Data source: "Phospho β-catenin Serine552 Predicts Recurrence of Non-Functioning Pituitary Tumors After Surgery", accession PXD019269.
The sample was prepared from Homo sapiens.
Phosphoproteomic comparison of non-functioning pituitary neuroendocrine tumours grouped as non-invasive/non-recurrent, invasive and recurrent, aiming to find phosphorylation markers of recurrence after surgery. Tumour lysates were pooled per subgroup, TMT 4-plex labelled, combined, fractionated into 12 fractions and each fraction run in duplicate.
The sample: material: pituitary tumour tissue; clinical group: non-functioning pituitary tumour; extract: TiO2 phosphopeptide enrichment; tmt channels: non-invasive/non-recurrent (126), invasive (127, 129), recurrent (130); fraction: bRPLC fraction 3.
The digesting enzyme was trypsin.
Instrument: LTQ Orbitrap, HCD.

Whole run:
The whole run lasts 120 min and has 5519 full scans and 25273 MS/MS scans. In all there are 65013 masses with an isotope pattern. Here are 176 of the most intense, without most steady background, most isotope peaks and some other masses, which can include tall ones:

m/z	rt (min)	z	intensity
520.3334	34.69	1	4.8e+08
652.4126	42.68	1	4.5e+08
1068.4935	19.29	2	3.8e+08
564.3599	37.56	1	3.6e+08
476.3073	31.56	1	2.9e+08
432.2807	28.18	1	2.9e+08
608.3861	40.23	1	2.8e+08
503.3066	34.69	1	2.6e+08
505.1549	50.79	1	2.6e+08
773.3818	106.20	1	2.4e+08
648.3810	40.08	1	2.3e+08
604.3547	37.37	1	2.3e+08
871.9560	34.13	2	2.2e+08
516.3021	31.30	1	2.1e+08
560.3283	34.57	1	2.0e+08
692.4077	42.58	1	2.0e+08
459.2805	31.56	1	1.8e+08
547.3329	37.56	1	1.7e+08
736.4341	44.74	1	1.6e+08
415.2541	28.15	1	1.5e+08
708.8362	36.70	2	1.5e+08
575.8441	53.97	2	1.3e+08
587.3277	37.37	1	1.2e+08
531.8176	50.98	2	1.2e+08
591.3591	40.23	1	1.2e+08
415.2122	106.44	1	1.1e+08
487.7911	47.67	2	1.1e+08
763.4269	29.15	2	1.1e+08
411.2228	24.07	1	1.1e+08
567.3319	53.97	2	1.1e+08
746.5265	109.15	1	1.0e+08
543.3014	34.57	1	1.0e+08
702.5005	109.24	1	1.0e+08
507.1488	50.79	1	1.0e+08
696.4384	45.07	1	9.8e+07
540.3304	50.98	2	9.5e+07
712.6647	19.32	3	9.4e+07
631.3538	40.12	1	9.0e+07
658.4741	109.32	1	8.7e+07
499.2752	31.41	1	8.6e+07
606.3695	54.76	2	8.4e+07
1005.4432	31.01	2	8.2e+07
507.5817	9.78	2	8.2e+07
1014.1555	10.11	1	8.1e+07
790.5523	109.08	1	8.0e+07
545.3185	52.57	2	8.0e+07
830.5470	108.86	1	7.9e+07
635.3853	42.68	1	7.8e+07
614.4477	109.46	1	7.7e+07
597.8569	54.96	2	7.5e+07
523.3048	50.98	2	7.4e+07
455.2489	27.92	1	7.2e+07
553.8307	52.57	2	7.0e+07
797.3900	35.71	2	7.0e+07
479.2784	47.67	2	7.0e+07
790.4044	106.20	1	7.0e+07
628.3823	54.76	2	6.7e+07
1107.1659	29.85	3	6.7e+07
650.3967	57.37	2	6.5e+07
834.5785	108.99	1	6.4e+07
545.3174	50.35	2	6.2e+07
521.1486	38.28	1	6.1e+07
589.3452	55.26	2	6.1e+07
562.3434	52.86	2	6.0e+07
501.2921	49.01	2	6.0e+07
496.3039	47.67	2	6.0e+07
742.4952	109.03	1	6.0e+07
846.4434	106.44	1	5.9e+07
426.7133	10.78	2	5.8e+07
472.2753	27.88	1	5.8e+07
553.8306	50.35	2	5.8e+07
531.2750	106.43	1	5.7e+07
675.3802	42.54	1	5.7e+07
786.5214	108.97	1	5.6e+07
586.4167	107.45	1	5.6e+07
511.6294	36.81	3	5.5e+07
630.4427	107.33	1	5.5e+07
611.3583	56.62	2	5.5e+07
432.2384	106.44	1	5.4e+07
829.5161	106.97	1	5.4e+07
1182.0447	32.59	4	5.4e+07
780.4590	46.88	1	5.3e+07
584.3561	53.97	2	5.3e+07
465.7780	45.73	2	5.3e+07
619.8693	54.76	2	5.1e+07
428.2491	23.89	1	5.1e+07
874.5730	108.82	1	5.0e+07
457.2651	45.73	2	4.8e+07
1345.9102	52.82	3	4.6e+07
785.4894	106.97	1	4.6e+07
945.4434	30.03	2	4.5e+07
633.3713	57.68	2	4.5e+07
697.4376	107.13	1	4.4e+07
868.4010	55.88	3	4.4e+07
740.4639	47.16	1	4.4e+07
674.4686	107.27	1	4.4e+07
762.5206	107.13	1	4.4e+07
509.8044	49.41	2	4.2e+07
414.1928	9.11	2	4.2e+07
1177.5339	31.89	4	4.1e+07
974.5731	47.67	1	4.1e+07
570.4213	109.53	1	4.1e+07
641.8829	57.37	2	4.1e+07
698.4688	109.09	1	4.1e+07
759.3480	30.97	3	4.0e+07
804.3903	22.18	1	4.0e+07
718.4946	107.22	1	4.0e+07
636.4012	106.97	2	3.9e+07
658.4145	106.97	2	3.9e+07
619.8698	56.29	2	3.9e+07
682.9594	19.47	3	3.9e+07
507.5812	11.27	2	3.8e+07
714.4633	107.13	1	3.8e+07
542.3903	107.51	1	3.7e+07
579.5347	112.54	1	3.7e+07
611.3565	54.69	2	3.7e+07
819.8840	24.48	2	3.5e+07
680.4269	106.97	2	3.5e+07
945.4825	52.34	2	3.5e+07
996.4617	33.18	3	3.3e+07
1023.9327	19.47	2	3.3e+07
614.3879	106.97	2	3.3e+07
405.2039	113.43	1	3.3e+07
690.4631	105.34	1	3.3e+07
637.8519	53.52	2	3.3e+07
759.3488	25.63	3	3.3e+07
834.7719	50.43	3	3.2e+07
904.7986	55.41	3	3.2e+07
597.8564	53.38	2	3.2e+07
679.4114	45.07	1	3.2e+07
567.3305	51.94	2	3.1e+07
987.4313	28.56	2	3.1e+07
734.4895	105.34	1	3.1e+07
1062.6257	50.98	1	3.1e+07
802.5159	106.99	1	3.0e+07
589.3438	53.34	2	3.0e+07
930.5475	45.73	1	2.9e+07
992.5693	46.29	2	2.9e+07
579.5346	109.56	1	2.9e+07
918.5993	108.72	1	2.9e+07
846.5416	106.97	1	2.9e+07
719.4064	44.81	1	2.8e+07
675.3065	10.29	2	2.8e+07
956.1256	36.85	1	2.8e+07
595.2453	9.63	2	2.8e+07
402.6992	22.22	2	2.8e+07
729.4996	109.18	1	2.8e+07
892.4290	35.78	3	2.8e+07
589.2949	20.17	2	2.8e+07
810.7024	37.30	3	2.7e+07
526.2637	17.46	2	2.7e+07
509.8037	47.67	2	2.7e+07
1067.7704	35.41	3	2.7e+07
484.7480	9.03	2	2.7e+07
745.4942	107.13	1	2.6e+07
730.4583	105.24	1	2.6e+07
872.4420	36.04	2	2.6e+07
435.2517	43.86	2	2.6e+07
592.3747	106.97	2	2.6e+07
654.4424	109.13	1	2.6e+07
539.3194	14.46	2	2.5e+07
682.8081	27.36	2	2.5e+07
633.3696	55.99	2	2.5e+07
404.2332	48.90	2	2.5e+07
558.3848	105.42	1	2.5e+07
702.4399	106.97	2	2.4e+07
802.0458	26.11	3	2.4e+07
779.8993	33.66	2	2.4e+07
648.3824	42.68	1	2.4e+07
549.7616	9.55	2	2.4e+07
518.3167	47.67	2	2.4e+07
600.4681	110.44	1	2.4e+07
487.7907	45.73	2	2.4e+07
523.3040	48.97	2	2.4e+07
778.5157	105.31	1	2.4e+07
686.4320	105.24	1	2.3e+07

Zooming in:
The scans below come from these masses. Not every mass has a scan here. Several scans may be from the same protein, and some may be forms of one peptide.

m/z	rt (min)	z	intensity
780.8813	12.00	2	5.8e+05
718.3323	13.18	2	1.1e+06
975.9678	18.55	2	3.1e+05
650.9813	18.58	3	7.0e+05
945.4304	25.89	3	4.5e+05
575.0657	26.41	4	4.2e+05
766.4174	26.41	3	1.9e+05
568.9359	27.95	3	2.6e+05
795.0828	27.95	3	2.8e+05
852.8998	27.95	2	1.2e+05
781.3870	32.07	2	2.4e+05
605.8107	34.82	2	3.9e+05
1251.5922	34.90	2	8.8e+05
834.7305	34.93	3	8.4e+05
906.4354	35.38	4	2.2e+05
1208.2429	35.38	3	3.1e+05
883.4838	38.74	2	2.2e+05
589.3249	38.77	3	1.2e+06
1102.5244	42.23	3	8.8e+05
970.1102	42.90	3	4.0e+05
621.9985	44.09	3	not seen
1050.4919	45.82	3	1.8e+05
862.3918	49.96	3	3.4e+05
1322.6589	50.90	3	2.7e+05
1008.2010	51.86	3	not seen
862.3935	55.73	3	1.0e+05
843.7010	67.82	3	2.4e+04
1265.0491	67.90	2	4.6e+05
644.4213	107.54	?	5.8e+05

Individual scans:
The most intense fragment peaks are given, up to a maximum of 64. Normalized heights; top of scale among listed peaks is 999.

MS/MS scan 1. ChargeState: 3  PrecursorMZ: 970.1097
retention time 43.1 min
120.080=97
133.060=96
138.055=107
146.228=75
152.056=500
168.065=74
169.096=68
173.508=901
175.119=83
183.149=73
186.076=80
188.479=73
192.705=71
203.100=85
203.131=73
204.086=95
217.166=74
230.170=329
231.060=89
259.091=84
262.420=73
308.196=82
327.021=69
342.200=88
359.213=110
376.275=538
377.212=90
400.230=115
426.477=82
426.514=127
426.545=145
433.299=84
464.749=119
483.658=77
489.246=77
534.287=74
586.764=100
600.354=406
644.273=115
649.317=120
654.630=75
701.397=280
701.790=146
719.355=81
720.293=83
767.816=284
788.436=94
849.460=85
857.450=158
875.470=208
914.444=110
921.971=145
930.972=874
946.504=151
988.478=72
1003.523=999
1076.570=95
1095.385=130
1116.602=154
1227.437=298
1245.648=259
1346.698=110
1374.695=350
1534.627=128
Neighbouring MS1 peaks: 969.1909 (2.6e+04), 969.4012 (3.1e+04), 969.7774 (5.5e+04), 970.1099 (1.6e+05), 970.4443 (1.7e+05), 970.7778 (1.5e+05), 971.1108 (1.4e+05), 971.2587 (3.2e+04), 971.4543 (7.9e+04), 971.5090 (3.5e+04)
Candidate sequences: {"[+229.1629]-ELQTSSAGLEEPPLPEDHQEEDDN": "near certain"}
Protein: Evolutionarily conserved signaling intermediate in Toll pathway, mitochondrial (ECSIT, Q9BQ95)
Assigned peaks:
y1	133.060
tag ion	230.170
y2-NH3	231.060
internal PPL	308.196
b1	359.213
internal PPLPE	534.287
b3	600.354
internal PPLPED	649.317
b4	701.397
y13 2+	767.816
b5	788.436
b6-H2O	857.450
b6	875.470
b7	946.504
b8	1003.523
b9	1116.602
y10	1227.437
b10	1245.648
a11	1346.698
b11	1374.695
y13	1534.627

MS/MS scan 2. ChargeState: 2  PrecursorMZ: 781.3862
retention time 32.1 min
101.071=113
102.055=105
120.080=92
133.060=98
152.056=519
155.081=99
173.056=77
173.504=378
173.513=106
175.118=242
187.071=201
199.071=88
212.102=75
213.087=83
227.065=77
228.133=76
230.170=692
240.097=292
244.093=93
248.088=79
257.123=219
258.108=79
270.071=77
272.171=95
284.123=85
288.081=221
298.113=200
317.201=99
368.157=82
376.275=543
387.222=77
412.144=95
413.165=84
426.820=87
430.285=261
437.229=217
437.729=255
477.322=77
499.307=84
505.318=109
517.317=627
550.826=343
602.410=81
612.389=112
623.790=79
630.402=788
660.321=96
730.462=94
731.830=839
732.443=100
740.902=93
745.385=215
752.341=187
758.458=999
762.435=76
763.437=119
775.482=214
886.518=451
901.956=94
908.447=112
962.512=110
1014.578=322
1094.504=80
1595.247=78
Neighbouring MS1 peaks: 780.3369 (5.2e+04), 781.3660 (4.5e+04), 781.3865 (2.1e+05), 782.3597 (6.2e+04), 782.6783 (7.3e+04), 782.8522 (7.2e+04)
Candidate sequences: {"[+229.1629]-SLSLQQQQDGDN": "near certain"}
Protein: Ubiquitin carboxyl-terminal hydrolase 47 (USP47, Q96K76)
Assigned peaks:
imm Q	101.071
y1	133.060
tag ion	230.170
y2	248.088
y3-NH3	288.081
b1	317.201
b2	430.285
b3-H2O	499.307
b3	517.317
a4	602.410
b4-H2O	612.389
b4	630.402
a5	730.462
b5	758.458
b6	886.518
b7	1014.578

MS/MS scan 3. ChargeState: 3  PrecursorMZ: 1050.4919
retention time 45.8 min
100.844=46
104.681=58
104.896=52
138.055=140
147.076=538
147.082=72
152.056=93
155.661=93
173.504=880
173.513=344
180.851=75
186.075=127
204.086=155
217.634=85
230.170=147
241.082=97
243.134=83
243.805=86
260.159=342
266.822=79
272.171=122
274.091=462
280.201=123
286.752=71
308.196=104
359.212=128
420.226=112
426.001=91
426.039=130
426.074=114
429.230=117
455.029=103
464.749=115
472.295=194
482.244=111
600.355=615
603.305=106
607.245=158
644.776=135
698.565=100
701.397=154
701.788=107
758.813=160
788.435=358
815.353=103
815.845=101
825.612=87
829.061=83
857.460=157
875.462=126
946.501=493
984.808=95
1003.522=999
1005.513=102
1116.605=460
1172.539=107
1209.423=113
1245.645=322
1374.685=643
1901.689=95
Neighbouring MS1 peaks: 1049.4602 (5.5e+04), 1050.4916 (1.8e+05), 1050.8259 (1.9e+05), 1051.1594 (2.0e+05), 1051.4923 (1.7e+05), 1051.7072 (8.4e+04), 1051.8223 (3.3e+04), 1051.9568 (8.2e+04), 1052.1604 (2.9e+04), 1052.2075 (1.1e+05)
Compared with scan 1, the neutral mass is about 241.15 Da heavier. Shared peaks include scan 1's b4, b5, b6, b7, b8, b9, b10 and b11.
Candidate sequences: {"[+229.1629]-ELQTSSAGLEEPPLPEDHQEEDDNLQ": "near certain"}
Protein: Evolutionarily conserved signaling intermediate in Toll pathway, mitochondrial (ECSIT, Q9BQ95)
Assigned peaks:
y1	147.076
tag ion	230.170
y2-NH3	243.134
y2	260.159
internal PPL	308.196
b1	359.212
b2	472.295
b3	600.355
internal PEDHQ	607.245
b4	701.397
b5	788.435
b6-H2O	857.460
b6	875.462
b7	946.501
b8	1003.522
b9	1116.605
b10	1245.645
b11	1374.685

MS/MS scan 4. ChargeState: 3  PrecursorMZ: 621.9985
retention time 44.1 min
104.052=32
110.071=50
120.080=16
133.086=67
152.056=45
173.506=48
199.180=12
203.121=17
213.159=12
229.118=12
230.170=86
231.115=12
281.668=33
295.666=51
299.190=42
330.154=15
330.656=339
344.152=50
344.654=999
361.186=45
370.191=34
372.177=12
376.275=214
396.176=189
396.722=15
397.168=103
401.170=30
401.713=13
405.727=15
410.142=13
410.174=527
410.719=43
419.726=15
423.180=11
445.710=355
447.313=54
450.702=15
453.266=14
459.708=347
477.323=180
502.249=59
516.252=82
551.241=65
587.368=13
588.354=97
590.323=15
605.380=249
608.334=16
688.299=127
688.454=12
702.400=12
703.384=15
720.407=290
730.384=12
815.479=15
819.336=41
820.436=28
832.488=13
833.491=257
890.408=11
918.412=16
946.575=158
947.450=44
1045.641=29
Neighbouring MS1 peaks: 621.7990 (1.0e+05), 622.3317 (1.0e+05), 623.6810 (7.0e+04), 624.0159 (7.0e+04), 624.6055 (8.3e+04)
Candidate sequences: {"[+229.1629]-S[+79.9663]PGHMVILDQTK[+229.1629]": "near certain"}
Protein: SAFB-like transcription modulator (SLTM, Q9NWH9)
Assigned peaks:
imm M	104.052
imm H	110.071
internal MV-CO	203.121
internal VI	213.159
internal LD	229.118
tag ion	230.170
internal MV	231.115
b4-H3PO4 2+	295.666
b4 2+	344.654
b5-H3PO4 2+	361.186
y1	376.275
b1	397.168
b5-H2O 2+	401.170
b5 2+	410.174
b6-H3PO4 2+	410.719
internal PGHM	423.180
b6-H2O 2+	450.702
b3-H3PO4	453.266
b6 2+	459.708
y2	477.323
b7 2+	516.252
b3	551.241
y3-H2O	587.368
y3-NH3	588.354
b4-H3PO4	590.323
y3	605.380
b4	688.299
y4-H2O	702.400
y4-NH3	703.384
y4	720.407
y5-H2O	815.479
b5	819.336
b6-H3PO4	820.436
y5	833.491
a6	890.408
b6	918.412
y6	946.575
y7	1045.641

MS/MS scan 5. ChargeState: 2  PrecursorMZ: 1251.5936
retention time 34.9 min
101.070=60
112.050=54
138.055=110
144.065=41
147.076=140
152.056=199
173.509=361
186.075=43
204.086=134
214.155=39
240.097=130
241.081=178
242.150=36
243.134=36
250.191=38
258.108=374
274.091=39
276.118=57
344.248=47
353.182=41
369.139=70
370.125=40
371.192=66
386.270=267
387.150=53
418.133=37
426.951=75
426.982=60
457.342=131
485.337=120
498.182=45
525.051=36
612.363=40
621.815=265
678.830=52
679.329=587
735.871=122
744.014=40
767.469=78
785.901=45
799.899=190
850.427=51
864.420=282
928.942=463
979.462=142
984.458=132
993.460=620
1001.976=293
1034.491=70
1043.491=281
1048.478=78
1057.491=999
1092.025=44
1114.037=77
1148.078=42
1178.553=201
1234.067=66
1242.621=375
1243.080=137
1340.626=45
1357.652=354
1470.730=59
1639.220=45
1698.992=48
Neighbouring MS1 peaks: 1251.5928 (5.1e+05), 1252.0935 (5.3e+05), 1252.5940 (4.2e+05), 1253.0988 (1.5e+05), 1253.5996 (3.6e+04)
Candidate sequences: {"[+229.1629]-RVPGQGSSEDDLQEEEQIEQ": "near certain"}
Protein: Secretogranin-2 (SCG2, P13521)
Assigned peaks:
imm Q	101.070
y1	147.076
internal LQ-CO	214.155
internal LQ	242.150
internal IE	243.134
y2-H2O	258.108
y2	276.118
internal QEE-H2O	369.139
y3-H2O	371.192
b1	386.270
internal QEE	387.150
a2	457.342
b2	485.337
b10 2+	621.815
b11 2+	679.329
b12 2+	735.871
b5	767.469
b13 2+	799.899
b14 2+	864.420
b15 2+	928.942
b16-H2O 2+	984.458
b16 2+	993.460
b17-H2O 2+	1048.478
b17 2+	1057.491
b18 2+	1114.037
b19 2+	1178.553
b10	1242.621
parent-NH3 2+	1243.080
b11-NH3	1340.626
b11	1357.652
b12	1470.730

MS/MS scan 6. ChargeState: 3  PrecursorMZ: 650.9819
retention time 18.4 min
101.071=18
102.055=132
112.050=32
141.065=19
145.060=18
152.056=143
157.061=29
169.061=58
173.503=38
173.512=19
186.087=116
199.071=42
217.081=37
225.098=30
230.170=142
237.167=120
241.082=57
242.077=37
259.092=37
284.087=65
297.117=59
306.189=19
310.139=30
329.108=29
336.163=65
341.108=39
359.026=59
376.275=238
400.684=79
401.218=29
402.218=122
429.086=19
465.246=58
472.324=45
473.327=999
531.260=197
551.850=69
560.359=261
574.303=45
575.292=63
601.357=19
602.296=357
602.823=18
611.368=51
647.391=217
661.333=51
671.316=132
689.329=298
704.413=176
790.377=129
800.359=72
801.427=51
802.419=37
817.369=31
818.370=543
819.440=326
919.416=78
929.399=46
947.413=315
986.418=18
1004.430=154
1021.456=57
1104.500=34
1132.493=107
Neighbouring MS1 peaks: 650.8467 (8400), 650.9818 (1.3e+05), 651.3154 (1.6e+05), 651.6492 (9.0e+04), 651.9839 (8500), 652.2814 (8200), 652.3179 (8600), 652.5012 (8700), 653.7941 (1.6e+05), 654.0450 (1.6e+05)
Candidate sequences: {"[+229.1629]-GDEASEEGQN[+0.9840]GSSPK[+229.1629]": "near certain"}
Protein: Alpha-adducin (ADD1, P35611)
Assigned peaks:
imm Q	101.071
imm E	102.055
internal GS	145.060
internal GQ	186.087
internal SE-H2O	199.071
internal SE	217.081
tag ion	230.170
y2 2+	237.167
internal EE-H2O	241.082
internal EE	259.092
y1	376.275
y6-H2O 2+	401.218
b2	402.218
y7-H2O 2+	465.246
y2	473.327
b3	531.260
y3	560.359
a4	574.303
b4	602.296
y4	647.391
a5	661.333
b5-H2O	671.316
b5	689.329
y5	704.413
a6	790.377
b6-H2O	800.359
y6-H2O	801.427
y6-NH3	802.419
b6	818.370
y6	819.440
a7	919.416
b7-H2O	929.399
b7	947.413
b8-H2O	986.418
b8	1004.430
a9	1104.500
b9	1132.493

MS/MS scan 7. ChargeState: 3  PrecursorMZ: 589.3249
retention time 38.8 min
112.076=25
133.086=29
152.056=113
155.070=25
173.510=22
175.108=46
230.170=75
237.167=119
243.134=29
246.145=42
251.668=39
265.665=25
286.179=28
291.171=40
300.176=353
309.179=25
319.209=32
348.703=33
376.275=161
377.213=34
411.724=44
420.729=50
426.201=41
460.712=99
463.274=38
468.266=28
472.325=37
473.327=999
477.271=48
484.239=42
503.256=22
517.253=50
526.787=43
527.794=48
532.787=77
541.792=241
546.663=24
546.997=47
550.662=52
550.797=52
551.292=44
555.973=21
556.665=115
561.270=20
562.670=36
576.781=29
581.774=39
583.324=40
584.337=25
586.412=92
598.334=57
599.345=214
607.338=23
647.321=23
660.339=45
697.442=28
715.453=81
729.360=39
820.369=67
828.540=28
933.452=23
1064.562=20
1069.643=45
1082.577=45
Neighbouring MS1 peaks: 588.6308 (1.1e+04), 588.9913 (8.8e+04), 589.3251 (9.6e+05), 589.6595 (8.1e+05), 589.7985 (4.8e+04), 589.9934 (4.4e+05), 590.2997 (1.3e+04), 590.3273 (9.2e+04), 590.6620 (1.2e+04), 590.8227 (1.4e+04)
Candidate sequences: {"[+229.1629]-RGSS[+79.9663]PGSLEIPK[+229.1629]": "near certain"}
Protein: Ral GTPase-activating protein subunit alpha-1 (RALGAPA1, Q6GYQ0)
Assigned peaks:
tag ion	230.170
y2 2+	237.167
internal LE	243.134
b3 2+	265.665
b4-H3PO4 2+	300.176
b5-H3PO4 2+	348.703
y1	376.275
b6-H3PO4 2+	377.213
b7-H3PO4 2+	420.729
b6 2+	426.201
b7-H2O 2+	460.712
y2	473.327
b8-H3PO4 2+	477.271
internal PGSLE	484.239
b8-H2O 2+	517.253
b9-H3PO4 2+	541.792
parent-H3PO4 3+	556.665
b9-H2O 2+	581.774
parent-H2O 3+	583.324
y3	586.412
b10-H3PO4 2+	598.334
b4-H3PO4	599.345
b10 2+	647.321
y4-H2O	697.442
y4	715.453
y5	828.540
y8	1069.643
b9-H3PO4	1082.577

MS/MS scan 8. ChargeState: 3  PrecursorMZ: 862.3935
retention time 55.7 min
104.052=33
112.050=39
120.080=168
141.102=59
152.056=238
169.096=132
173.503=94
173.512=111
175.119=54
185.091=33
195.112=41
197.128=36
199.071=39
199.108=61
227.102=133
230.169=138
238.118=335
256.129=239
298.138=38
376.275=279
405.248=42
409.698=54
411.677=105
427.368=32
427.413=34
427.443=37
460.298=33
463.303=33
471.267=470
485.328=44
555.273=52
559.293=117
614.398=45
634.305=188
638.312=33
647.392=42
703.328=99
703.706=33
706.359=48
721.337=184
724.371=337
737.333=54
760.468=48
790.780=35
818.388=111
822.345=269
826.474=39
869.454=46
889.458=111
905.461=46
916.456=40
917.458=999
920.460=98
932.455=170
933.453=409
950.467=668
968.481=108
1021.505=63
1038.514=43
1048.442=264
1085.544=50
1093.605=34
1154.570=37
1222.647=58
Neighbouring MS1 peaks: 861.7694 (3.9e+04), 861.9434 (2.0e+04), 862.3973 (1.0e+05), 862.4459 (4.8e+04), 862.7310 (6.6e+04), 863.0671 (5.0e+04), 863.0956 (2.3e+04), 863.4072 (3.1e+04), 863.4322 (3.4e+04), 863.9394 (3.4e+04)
Candidate sequences: {"[+229.1629]-SAMDSPVPASM[+15.9949]FAPEPSS[+79.9663]PGAAR": "very likely", "[+229.1629]-SAMDSPVPASM[+15.9949]FAPEPS[+79.9663]SPGAAR": "long shot"}
The peaks do not settle the modification site.
Protein: GTP-binding protein 1 (GTPBP1, O00178)
Assigned peaks for the leading candidate:
imm M	104.052
imm F	120.080
internal PA-CO	141.102
internal PA	169.096
y1	175.119
internal SP	185.091
internal PV	197.128
internal PE-CO	199.108
internal PE	227.102
tag ion	230.169
internal PAS-H2O	238.118
internal PAS	256.129
internal APE	298.138
y8 2+	411.677
y5	471.267
b4	634.305
b5-H2O	703.328
b5	721.337
y8-H3PO4	724.371
y15-H3PO4 2+	737.333
b6	818.388
y8	822.345
a7	889.458
b7	917.458
y10-H3PO4	950.467
y11-H3PO4	1021.505
y10	1048.442
b9	1085.544
b10-H2O	1154.570

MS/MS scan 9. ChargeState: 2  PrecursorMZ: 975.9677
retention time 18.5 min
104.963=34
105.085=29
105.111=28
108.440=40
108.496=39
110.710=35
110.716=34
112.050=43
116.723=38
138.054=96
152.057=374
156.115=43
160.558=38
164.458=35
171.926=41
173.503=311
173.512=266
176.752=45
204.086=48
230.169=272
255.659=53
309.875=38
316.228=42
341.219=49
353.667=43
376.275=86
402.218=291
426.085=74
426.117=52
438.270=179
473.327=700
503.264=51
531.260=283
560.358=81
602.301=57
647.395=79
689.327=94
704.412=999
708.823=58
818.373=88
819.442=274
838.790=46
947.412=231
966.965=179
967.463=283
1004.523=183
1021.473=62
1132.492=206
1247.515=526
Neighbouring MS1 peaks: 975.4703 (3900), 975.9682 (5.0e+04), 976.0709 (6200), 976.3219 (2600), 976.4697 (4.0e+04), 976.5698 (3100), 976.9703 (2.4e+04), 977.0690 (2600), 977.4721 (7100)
Same neutral mass as scan 6, in a different charge state and at about the same time. Shared peaks include that scan's b7, b9, y1, y2, y3, y4, y5 and y6.
Candidate sequences: {"[+229.1629]-GDEASEEGQN[+0.9840]GSSPK[+229.1629]": "near certain"}
Protein: Alpha-adducin (ADD1, P35611)
Assigned peaks:
tag ion	230.169
y1	376.275
b2	402.218
y2	473.327
a3	503.264
b3	531.260
y3	560.358
b4	602.301
y4	647.395
b5	689.327
y5	704.412
b6	818.373
y6	819.442
b7	947.412
parent-H2O 2+	966.965
parent-NH3 2+	967.463
y8	1004.523
b9	1132.492
b10	1247.515

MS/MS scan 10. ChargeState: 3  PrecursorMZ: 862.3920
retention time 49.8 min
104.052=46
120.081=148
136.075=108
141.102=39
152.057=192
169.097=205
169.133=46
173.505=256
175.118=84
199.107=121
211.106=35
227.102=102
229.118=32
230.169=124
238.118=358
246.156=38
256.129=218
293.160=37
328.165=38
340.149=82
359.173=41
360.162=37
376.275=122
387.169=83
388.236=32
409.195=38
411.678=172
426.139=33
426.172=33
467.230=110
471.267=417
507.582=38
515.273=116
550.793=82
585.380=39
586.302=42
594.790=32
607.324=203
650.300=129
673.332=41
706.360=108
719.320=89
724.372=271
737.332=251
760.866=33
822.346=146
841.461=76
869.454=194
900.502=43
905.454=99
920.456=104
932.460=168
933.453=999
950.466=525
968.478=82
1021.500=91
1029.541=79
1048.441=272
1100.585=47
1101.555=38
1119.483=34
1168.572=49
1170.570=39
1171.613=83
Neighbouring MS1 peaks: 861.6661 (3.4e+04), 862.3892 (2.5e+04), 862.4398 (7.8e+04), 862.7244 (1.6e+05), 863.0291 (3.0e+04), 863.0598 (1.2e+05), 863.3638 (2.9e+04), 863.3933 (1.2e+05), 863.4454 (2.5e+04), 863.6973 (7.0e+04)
Same precursor as scan 8, but 6 min earlier. A modification may sit on another residue here, which would move the fragments between the two sites. Recurring here: scan 8's y1, y5, y8, y8 2+ and y10.
Candidate sequences: {"[+229.1629]-SAM[+15.9949]DSPVPASMFAPEPSS[+79.9663]PGAAR": "very likely", "[+229.1629]-SAM[+15.9949]DSPVPASMFAPEPS[+79.9663]SPGAAR": "long shot"}
The peaks do not settle the modification site.
Protein: GTP-binding protein 1 (GTPBP1, O00178)
Assigned peaks for the leading candidate:
imm M	104.052
imm F	120.081
internal PA-CO	141.102
internal PA	169.097
y1	175.118
internal PE-CO	199.107
internal PE	227.102
tag ion	230.169
internal PAS-H2O	238.118
y2	246.156
internal PAS	256.129
internal PASM	387.169
b2	388.236
y8 2+	411.678
y5	471.267
b4-CH4SO	586.302
b4	650.300
b5-CH4SO	673.332
b5-H2O	719.320
y8-H3PO4	724.372
b5	737.332
y8	822.346
b7-CH4SO	869.454
a7	905.454
b7	933.453
y10-H3PO4	950.466
y11-H3PO4	1021.500
y10	1048.441
y11	1119.483
y12-H3PO4	1168.572
b10-H2O	1170.570

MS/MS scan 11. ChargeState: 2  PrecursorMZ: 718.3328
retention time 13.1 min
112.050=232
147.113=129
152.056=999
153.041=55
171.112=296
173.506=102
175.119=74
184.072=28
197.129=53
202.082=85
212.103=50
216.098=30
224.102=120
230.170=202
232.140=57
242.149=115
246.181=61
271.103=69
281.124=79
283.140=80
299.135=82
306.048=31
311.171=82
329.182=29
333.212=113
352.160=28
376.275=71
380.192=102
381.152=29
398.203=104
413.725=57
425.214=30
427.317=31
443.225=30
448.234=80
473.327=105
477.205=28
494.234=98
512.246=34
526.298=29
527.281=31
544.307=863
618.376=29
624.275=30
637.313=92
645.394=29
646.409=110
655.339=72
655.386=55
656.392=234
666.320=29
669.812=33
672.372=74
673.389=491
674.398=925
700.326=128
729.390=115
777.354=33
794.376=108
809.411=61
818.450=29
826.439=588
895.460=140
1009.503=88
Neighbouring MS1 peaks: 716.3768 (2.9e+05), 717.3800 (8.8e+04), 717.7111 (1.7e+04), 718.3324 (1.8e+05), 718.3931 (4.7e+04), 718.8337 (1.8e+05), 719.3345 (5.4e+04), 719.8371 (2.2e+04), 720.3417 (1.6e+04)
Candidate sequences: unknown

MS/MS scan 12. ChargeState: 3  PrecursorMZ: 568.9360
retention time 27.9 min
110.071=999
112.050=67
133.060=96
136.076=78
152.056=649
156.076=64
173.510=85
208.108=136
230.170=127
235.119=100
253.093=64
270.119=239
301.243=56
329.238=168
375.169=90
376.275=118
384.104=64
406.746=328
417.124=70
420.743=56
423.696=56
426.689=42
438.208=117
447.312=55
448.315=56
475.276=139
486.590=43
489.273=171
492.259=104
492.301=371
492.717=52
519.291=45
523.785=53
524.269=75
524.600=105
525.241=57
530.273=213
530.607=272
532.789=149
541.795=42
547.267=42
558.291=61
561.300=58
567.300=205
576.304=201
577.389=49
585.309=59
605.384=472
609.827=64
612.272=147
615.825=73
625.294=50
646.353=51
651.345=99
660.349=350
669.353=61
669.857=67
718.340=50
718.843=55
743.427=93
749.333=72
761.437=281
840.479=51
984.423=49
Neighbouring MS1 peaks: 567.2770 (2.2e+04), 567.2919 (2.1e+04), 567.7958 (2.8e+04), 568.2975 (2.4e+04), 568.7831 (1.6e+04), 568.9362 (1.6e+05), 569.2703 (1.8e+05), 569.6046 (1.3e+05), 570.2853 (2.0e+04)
Candidate sequences: {"[+229.1629]-VYISS[+79.9663]PHSSPAHN": "very likely", "[+229.1629]-VYIS[+79.9663]SPHSSPAHN": "long shot"}
The peaks do not settle the modification site.
Protein: WD repeat-containing protein 11 (WDR11, Q9BZH6)
Assigned peaks for the leading candidate:
imm H	110.071
y1	133.060
imm Y	136.076
tag ion	230.170
internal PH	235.119
y2-NH3	253.093
y2	270.119
a1	301.243
b1	329.238
y7 2+	375.169
y8 2+	423.696
y4	438.208
b2	492.301
y5	525.241
b8-H3PO4 2+	541.795
b7 2+	547.267
a3	577.389
b9-H3PO4 2+	585.309
b3	605.384
y6	612.272
b9-H2O 2+	625.294
b11-H3PO4 2+	669.353
b11-H3PO4 2+ isotope	669.857
b11 2+	718.340
b11 2+ isotope	718.843
y7	749.333
b5-H3PO4	761.437

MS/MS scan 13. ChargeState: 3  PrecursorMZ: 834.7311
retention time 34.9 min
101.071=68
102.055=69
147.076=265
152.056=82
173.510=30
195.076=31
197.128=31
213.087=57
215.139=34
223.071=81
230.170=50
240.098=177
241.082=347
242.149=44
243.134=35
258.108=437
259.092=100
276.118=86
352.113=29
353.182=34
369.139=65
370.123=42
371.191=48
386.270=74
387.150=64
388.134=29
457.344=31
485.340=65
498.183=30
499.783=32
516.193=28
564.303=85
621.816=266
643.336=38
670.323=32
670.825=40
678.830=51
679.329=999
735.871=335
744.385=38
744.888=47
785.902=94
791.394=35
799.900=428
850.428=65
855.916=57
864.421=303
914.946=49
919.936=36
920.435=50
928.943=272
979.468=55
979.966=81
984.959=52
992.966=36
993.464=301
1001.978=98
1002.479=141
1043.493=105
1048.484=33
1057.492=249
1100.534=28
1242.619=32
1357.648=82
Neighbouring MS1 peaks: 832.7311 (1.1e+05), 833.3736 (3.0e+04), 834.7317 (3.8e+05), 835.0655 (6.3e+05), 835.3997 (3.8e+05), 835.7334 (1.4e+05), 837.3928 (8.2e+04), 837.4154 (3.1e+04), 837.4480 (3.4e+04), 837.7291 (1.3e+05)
Same neutral mass as scan 5, in a different charge state and at about the same time. The peaks in common include scan 5's b12 2+, b13 2+, b14 2+, b15 2+, b16 2+, b17 2+, y1 and y2.
Candidate sequences: {"[+229.1629]-RVPGQGSSEDDLQEEEQIEQ": "near certain"}
Protein: Secretogranin-2 (SCG2, P13521)
Assigned peaks:
imm Q	101.071
imm E	102.055
y1	147.076
internal VP	197.128
internal IE-CO	215.139
tag ion	230.170
internal LQ	242.149
internal IE	243.134
y2-H2O	258.108
y2-NH3	259.092
y2	276.118
internal QEE-H2O	369.139
internal EEE-H2O	370.123
y3-H2O	371.191
b1	386.270
internal QEE	387.150
internal EEE	388.134
a2	457.344
b2	485.340
b8 2+	499.783
internal QEEE	516.193
b9 2+	564.303
b10 2+	621.816
b11-H2O 2+	670.323
b11-H2O 2+ isotope	670.825
b11 2+	679.329
b12 2+	735.871
b13-NH3 2+	791.394
b13 2+	799.900
b14-NH3 2+	855.916
b14 2+	864.421
b15-H2O 2+	919.936
b15-NH3 2+	920.435
b15 2+	928.943
b16-NH3 2+	984.959
b16 2+	993.464
b17-H2O 2+	1048.484
b17 2+	1057.492
b10	1242.619
b11	1357.648

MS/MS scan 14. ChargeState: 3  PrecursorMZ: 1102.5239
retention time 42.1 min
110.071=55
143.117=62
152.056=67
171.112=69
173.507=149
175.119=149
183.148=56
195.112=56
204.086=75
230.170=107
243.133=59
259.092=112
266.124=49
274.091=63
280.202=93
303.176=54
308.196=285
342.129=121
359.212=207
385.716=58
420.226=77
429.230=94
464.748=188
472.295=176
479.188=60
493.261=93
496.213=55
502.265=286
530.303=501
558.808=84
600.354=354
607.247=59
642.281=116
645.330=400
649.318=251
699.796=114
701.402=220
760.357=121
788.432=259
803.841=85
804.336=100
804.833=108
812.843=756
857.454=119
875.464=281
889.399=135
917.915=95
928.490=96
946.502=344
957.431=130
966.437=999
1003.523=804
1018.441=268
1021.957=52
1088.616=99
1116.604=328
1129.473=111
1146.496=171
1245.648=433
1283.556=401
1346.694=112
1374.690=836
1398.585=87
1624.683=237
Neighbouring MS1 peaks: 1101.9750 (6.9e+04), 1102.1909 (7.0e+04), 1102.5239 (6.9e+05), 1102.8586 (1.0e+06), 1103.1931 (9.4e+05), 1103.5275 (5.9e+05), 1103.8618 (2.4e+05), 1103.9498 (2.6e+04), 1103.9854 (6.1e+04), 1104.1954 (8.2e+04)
Against scan 3, this peptide measures about 156.10 Da heavier. Shared peaks include that scan's b4, b5, b6, b7, b8, b9, b10 and b11. Moved by the same mass: that scan's y1 to 303.176 (y2 here).
Candidate sequences: {"[+229.1629]-ELQTSSAGLEEPPLPEDHQEEDDNLQR": "near certain"}
Protein: Evolutionarily conserved signaling intermediate in Toll pathway, mitochondrial (ECSIT, Q9BQ95)
Assigned peaks:
imm H	110.071
internal GL-CO	143.117
internal GL	171.112
y1	175.119
internal PP	195.112
tag ion	230.170
internal LE	243.133
internal EE	259.092
internal HQ	266.124
y2	303.176
internal PPL	308.196
internal PED	342.129
b1	359.212
b2	472.295
internal PEDH	479.188
y4	530.303
b3	600.354
internal PEDHQ	607.247
y10 2+	642.281
y5	645.330
internal PPLPED	649.318
y11 2+	699.796
b4	701.402
y6	760.357
b5	788.432
y13-H2O 2+	803.841
y13-NH3 2+	804.336
y13-NH3 2+ isotope	804.833
y13 2+	812.843
b6-H2O	857.454
b6	875.464
y7	889.399
y15 2+	917.915
b7-H2O	928.490
b7	946.502
y16-H2O 2+	957.431
y16 2+	966.437
b8	1003.523
y8	1018.441
y17-H2O 2+	1021.957
a9	1088.616
b9	1116.604
y9-NH3	1129.473
y9	1146.496
b10	1245.648
y10	1283.556
a11	1346.694
b11	1374.690
y11	1398.585
y13	1624.683

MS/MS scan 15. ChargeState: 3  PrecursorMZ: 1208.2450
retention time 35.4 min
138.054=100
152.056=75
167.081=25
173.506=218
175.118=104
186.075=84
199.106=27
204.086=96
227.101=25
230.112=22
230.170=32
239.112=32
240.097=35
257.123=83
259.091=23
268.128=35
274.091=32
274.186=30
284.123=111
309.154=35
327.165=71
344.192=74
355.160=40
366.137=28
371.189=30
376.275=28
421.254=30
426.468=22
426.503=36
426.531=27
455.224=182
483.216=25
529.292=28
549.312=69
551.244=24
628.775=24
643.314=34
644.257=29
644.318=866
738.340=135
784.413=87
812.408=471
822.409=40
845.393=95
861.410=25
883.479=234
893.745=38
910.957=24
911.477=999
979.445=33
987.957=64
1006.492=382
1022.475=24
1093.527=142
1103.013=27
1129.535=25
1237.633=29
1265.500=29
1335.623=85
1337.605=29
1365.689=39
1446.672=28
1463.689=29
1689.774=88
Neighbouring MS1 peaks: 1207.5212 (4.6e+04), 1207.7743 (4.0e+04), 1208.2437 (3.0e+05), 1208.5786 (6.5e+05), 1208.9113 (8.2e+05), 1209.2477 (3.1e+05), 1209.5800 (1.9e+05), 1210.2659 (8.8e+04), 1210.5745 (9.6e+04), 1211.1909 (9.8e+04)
Candidate sequences: {"[+229.1629]-GGQGDPAVPTQQPADPSTPEQQNSPSGSEQFVR": "near certain"}
Protein: Zinc finger protein 185 (ZNF185, O15231)
Assigned peaks:
y1	175.118
internal PT	199.106
internal PE	227.101
internal TQ	230.112
tag ion	230.170
internal QQ	257.123
y2	274.186
internal DPA	284.123
internal PTQ-H2O	309.154
internal PTQ	327.165
internal PEQ	355.160
y3	421.254
y8 2+	455.224
internal PEQQ	483.216
b4	529.292
y4	549.312
b5	644.318
a7	784.413
b7	812.408
y7	822.409
y15 2+	845.393
a8	883.479
b8	911.477
y18-NH3 2+	979.445
y18 2+	987.957
y9	1006.492
y10	1093.527
b11	1237.633
y12	1335.623
b12	1365.689
y13	1463.689
y15	1689.774

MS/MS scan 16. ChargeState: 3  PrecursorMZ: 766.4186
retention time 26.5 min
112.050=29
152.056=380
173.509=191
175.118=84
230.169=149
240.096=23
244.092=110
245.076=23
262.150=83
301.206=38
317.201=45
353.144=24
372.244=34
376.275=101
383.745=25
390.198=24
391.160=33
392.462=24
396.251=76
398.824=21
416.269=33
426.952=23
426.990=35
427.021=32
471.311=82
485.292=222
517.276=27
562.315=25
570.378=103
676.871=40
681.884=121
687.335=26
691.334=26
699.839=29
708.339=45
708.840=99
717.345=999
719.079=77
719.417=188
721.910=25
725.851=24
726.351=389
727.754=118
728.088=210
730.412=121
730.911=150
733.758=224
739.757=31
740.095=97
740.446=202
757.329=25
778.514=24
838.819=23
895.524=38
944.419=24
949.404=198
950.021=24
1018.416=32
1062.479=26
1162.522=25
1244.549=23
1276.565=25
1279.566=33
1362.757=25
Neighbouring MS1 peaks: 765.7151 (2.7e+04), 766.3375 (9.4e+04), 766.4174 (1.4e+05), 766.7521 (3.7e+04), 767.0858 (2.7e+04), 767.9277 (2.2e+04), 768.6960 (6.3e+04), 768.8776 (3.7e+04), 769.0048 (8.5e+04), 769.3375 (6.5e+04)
Candidate sequences: {"[+229.1629]-AAVVTS[+79.9663]PPPTTAPHK[+229.1629]ER": "very likely", "[+229.1629]-AAVVT[+79.9663]SPPPTTAPHK[+229.1629]ER": "long shot"}
The peaks do not settle the modification site.
Protein: Alpha-adducin (ADD1, P35611)
Assigned peaks for the leading candidate:
y1	175.118
tag ion	230.169
b1	301.206
b2	372.244
b3	471.311
b4	570.378
y10 2+	681.884
y11 2+	730.412
y11 2+ isotope	730.911
parent-H3PO4 3+	733.758
b6-H3PO4	740.446
y5	895.524
y10	1362.757

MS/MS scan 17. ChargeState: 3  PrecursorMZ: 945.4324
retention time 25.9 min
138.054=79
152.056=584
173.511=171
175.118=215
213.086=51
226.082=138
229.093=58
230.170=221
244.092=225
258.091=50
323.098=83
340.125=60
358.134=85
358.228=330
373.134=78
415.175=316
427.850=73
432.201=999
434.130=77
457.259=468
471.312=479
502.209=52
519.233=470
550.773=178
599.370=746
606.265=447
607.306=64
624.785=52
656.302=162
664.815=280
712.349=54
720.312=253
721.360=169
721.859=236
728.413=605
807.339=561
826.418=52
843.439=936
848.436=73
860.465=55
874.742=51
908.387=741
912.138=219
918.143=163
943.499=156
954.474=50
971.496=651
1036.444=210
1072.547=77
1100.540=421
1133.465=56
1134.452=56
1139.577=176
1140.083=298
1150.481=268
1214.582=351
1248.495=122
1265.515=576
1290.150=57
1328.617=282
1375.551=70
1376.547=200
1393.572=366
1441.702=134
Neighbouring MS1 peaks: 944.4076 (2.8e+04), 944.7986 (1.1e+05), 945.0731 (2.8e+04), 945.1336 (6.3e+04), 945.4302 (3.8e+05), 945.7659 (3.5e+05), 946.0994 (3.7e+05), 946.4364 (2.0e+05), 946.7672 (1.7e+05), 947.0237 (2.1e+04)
Candidate sequences: {"[+229.1629]-QLQEDQENNLQDNQTSNSSPC[+57.0215]R": "near certain"}
Protein: PHD finger protein 3 (PHF3, Q92576)
Assigned peaks:
y1	175.118
internal NN	229.093
tag ion	230.170
internal DQ	244.092
internal PC[+57.0215]	258.091
internal ENN-H2O	340.125
internal ENN	358.134
b1	358.228
internal QED	373.134
y3-NH3	415.175
y3	432.201
b2	471.312
y4-NH3	502.209
y4	519.233
b3	599.370
y5	606.265
y6	720.312
b4	728.413
y7	807.339
b5-NH3	826.418
b5	843.439
y8	908.387
a6	943.499
b6-NH3	954.474
b6	971.496
y9	1036.444
a7	1072.547
b7	1100.540
y10-NH3	1133.465
y10	1150.481
b8	1214.582
y11-NH3	1248.495
y11	1265.515
b9	1328.617
y12-H2O	1375.551
y12-NH3	1376.547
y12	1393.572
b10	1441.702

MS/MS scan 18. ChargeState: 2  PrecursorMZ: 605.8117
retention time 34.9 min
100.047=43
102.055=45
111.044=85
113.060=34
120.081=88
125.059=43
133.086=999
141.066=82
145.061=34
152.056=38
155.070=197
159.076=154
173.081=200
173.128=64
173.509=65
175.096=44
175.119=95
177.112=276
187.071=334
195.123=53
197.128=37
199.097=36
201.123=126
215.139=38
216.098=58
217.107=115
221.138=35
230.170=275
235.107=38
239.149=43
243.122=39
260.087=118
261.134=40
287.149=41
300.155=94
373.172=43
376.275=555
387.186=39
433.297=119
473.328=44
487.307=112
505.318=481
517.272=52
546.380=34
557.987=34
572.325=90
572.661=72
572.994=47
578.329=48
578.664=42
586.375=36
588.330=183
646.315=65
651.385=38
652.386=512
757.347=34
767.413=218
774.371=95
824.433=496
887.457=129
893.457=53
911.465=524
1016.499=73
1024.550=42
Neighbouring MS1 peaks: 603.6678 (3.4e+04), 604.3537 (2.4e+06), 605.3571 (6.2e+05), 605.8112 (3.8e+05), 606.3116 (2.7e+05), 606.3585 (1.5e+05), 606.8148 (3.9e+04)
Candidate sequences: {"GELSGDFEK[+229.1629]": "near certain"}
Protein: Annexin A6 (ANXA6, P08133)
Assigned peaks:
imm E	102.055
imm F	120.081
internal SG	145.061
a2	159.076
internal LS-CO	173.128
b2	187.071
internal LS	201.123
tag ion	230.170
internal SGD	260.087
b3	300.155
internal LSGD	373.172
y1	376.275
b4	387.186
y2-H2O	487.307
y2	505.318
y3	652.386
y4	767.413
y5	824.433
y6-H2O	893.457
y6	911.465
y7	1024.550

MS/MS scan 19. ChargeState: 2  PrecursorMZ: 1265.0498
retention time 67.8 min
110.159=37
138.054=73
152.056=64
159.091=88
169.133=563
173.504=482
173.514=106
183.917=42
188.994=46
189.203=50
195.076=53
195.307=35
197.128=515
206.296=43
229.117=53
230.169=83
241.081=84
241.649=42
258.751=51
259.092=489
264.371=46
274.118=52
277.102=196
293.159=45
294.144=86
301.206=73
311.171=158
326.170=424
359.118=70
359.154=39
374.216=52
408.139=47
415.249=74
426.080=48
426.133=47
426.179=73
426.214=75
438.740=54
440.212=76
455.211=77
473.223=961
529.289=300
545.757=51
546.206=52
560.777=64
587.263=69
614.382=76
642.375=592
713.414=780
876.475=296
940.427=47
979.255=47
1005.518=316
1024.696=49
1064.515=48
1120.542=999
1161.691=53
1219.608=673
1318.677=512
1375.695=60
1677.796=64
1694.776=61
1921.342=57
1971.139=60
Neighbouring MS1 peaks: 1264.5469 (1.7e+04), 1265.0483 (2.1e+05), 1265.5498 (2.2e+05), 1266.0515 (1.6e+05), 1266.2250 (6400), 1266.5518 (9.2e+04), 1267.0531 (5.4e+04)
Candidate sequences: {"[+229.1629]-ANNIAY[+79.9663]EDVVGGEDWNPVEE": "very likely"}
Protein: Secretogranin-2 (SCG2, P13521)
Assigned peaks:
imm W	159.091
tag ion	230.169
y2-H2O	259.092
y2	277.102
b1	301.206
internal NPV	311.171
internal PVE	326.170
internal GGED	359.118
b2	415.249
internal NPVE	440.212
y4-H2O	455.211
y4	473.223
b3	529.289
y5	587.263
a4	614.382
b4	642.375
b5	713.414

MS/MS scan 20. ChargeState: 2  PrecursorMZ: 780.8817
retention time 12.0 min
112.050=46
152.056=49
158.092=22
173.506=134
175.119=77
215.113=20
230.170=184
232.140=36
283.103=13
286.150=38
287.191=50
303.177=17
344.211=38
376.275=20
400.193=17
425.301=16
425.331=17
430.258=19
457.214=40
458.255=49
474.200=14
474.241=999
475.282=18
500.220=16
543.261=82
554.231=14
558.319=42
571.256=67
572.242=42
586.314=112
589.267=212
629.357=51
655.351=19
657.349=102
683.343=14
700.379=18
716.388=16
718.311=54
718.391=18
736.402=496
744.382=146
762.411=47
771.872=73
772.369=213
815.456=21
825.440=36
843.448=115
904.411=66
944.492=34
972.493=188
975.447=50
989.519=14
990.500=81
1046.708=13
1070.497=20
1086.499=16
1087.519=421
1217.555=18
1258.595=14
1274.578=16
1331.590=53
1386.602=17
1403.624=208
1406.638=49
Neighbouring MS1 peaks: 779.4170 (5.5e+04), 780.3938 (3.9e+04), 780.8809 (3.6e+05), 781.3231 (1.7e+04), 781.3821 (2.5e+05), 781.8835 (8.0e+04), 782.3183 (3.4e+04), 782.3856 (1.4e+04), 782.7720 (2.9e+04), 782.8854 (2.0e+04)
Candidate sequences: {"[+229.1629]-GPAMAWEGEPMR": "very likely"}
Protein: Epithelial discoidin domain-containing receptor 1 (DDR1, Q08345)
Assigned peaks:
y1-NH3	158.092
y1	175.119
tag ion	230.170
b1	287.191
y5-H2O	571.256
y5-NH3	572.242
b4	586.314
y5	589.267
b5	657.349
y6	718.311
parent-H2O 2+	771.872
parent-NH3 2+	772.369
b6-H2O	825.440
b6	843.448
y7	904.411
b7	972.493
y8	975.447
y11	1274.578

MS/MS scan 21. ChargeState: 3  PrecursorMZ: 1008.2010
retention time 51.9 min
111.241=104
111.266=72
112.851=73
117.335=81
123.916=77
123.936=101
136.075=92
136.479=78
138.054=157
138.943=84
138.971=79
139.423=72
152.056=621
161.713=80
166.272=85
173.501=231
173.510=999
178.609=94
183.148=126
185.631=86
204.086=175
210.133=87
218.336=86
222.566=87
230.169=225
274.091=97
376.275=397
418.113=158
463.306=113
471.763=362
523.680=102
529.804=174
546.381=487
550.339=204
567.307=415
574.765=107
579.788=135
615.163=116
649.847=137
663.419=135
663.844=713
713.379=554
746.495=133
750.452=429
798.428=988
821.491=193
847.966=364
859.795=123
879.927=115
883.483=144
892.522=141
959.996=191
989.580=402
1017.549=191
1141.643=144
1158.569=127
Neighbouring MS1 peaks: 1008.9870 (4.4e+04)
Candidate sequences: {"[+229.1629]-ALRAEGDGTPEVLGVATS[+79.9663]PAASLSSK[+229.1629]": "near certain"}
Protein: Homeobox protein SIX6 (SIX6, O95475)
Assigned peaks:
tag ion	230.169
y1	376.275
y2	463.306
b7 2+	471.763
y9-H3PO4 2+	529.804
y3	550.339
y4	663.419
b11 2+	663.844
b12 2+	713.379
y5	750.452
b14 2+	798.428
y6	821.491
b15 2+	847.966
b16 2+	883.483
y7	892.522
y8	989.580

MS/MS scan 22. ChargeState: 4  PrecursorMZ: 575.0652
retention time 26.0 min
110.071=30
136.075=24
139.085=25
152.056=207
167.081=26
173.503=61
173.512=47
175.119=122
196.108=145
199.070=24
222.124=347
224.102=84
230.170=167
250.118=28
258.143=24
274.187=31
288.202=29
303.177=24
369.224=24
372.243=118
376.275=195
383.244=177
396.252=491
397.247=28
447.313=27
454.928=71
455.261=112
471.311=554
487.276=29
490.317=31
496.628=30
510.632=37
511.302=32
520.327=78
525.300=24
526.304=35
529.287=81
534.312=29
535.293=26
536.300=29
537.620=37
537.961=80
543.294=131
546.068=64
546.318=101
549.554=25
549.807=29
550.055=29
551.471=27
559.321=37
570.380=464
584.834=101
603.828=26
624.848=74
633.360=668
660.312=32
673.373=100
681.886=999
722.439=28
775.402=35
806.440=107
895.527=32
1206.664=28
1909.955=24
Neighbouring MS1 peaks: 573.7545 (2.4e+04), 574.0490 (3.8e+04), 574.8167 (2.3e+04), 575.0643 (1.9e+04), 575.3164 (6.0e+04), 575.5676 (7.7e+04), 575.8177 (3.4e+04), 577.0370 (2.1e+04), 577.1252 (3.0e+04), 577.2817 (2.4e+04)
The same neutral mass as scan 16, in a different charge state and at about the same time. The peaks in common include scan 16's b2, b3, b4, y1, y5 and y10 2+.
Candidate sequences: {"[+229.1629]-AAVVTS[+79.9663]PPPTTAPHK[+229.1629]ER": "very likely"}
Protein: Alpha-adducin (ADD1, P35611)
Assigned peaks:
imm H	110.071
y1	175.119
tag ion	230.170
b2	372.243
y10 3+	454.928
y10 3+ isotope	455.261
b3	471.311
y11 3+	487.276
y7-H2O 2+	525.300
y7 2+	534.312
b4	570.380
y8 2+	584.834
y9-NH3 2+	624.848
y9 2+	633.360
y10-NH3 2+	673.373
y10 2+	681.886
y5	895.527

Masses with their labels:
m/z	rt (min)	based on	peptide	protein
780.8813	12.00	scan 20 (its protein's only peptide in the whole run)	[+229.1629]-GPAMAWEGEPMR	DDR1 (rests on one peptide)
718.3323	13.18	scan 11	not assigned	-
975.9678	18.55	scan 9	[+229.1629]-GDEASEEGQN[+0.9840]GSSPK[+229.1629]	ADD1
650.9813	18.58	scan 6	[+229.1629]-GDEASEEGQN[+0.9840]GSSPK[+229.1629]	ADD1
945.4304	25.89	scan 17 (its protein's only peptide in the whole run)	[+229.1629]-QLQEDQENNLQDNQTSNSSPC[+57.0215]R	PHF3 (rests on one peptide)
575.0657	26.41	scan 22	[+229.1629]-AAVVTS[+79.9663]PPPTTAPHK[+229.1629]ER	ADD1
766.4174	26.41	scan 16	[+229.1629]-AAVVTS[+79.9663]PPPTTAPHK[+229.1629]ER (site uncertain)	ADD1
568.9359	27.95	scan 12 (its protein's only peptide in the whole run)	[+229.1629]-VYISS[+79.9663]PHSSPAHN (site uncertain)	WDR11 (rests on one peptide)
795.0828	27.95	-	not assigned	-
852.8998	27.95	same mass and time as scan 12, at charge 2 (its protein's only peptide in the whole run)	[+229.1629]-VYISS[+79.9663]PHSSPAHN (site uncertain)	WDR11 (rests on one peptide)
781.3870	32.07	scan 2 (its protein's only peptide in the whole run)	[+229.1629]-SLSLQQQQDGDN	USP47 (rests on one peptide)
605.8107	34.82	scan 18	GELSGDFEK[+229.1629]	ANXA6
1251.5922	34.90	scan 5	[+229.1629]-RVPGQGSSEDDLQEEEQIEQ	SCG2
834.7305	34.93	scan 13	[+229.1629]-RVPGQGSSEDDLQEEEQIEQ	SCG2
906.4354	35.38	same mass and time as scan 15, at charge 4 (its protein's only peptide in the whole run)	[+229.1629]-GGQGDPAVPTQQPADPSTPEQQNSPSGSEQFVR	ZNF185 (rests on one peptide)
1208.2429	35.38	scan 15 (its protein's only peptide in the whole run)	[+229.1629]-GGQGDPAVPTQQPADPSTPEQQNSPSGSEQFVR	ZNF185 (rests on one peptide)
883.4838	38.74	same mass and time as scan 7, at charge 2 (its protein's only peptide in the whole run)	[+229.1629]-RGSS[+79.9663]PGSLEIPK[+229.1629]	RALGAPA1 (rests on one peptide)
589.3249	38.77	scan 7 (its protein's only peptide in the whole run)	[+229.1629]-RGSS[+79.9663]PGSLEIPK[+229.1629]	RALGAPA1 (rests on one peptide)
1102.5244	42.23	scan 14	[+229.1629]-ELQTSSAGLEEPPLPEDHQEEDDNLQR	ECSIT
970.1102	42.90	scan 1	[+229.1629]-ELQTSSAGLEEPPLPEDHQEEDDN	ECSIT
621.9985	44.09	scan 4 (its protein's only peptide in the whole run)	[+229.1629]-S[+79.9663]PGHMVILDQTK[+229.1629]	SLTM (rests on one peptide)
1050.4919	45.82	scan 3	[+229.1629]-ELQTSSAGLEEPPLPEDHQEEDDNLQ	ECSIT
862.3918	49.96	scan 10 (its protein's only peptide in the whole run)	[+229.1629]-SAM[+15.9949]DSPVPASMFAPEPSS[+79.9663]PGAAR (site uncertain)	GTPBP1 (rests on one peptide)
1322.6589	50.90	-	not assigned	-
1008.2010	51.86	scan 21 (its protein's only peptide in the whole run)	[+229.1629]-ALRAEGDGTPEVLGVATS[+79.9663]PAASLSSK[+229.1629]	SIX6 (rests on one peptide)
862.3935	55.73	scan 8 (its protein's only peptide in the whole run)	[+229.1629]-SAMDSPVPASM[+15.9949]FAPEPSS[+79.9663]PGAAR (site uncertain)	GTPBP1 (rests on one peptide)
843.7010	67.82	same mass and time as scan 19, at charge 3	[+229.1629]-ANNIAY[+79.9663]EDVVGGEDWNPVEE	SCG2
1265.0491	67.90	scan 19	[+229.1629]-ANNIAY[+79.9663]EDVVGGEDWNPVEE	SCG2
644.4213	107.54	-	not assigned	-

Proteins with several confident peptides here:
- Scans 1, 3 and 14: 3 peptides of Evolutionarily conserved signaling intermediate in Toll pathway, mitochondrial (ECSIT, Q9BQ95). These scans cover residues 399-425 of its 431 residues.
- Scans 5, 13 and 19: 2 peptides of Secretogranin-2 (SCG2, P13521). These scans cover residues 236-255 and 526-545 of its 617 residues.
- Scans 6, 9, 16 and 22: 2 peptides of Alpha-adducin (ADD1, P35611). These scans cover residues 7-23 and 453-467 of its 737 residues.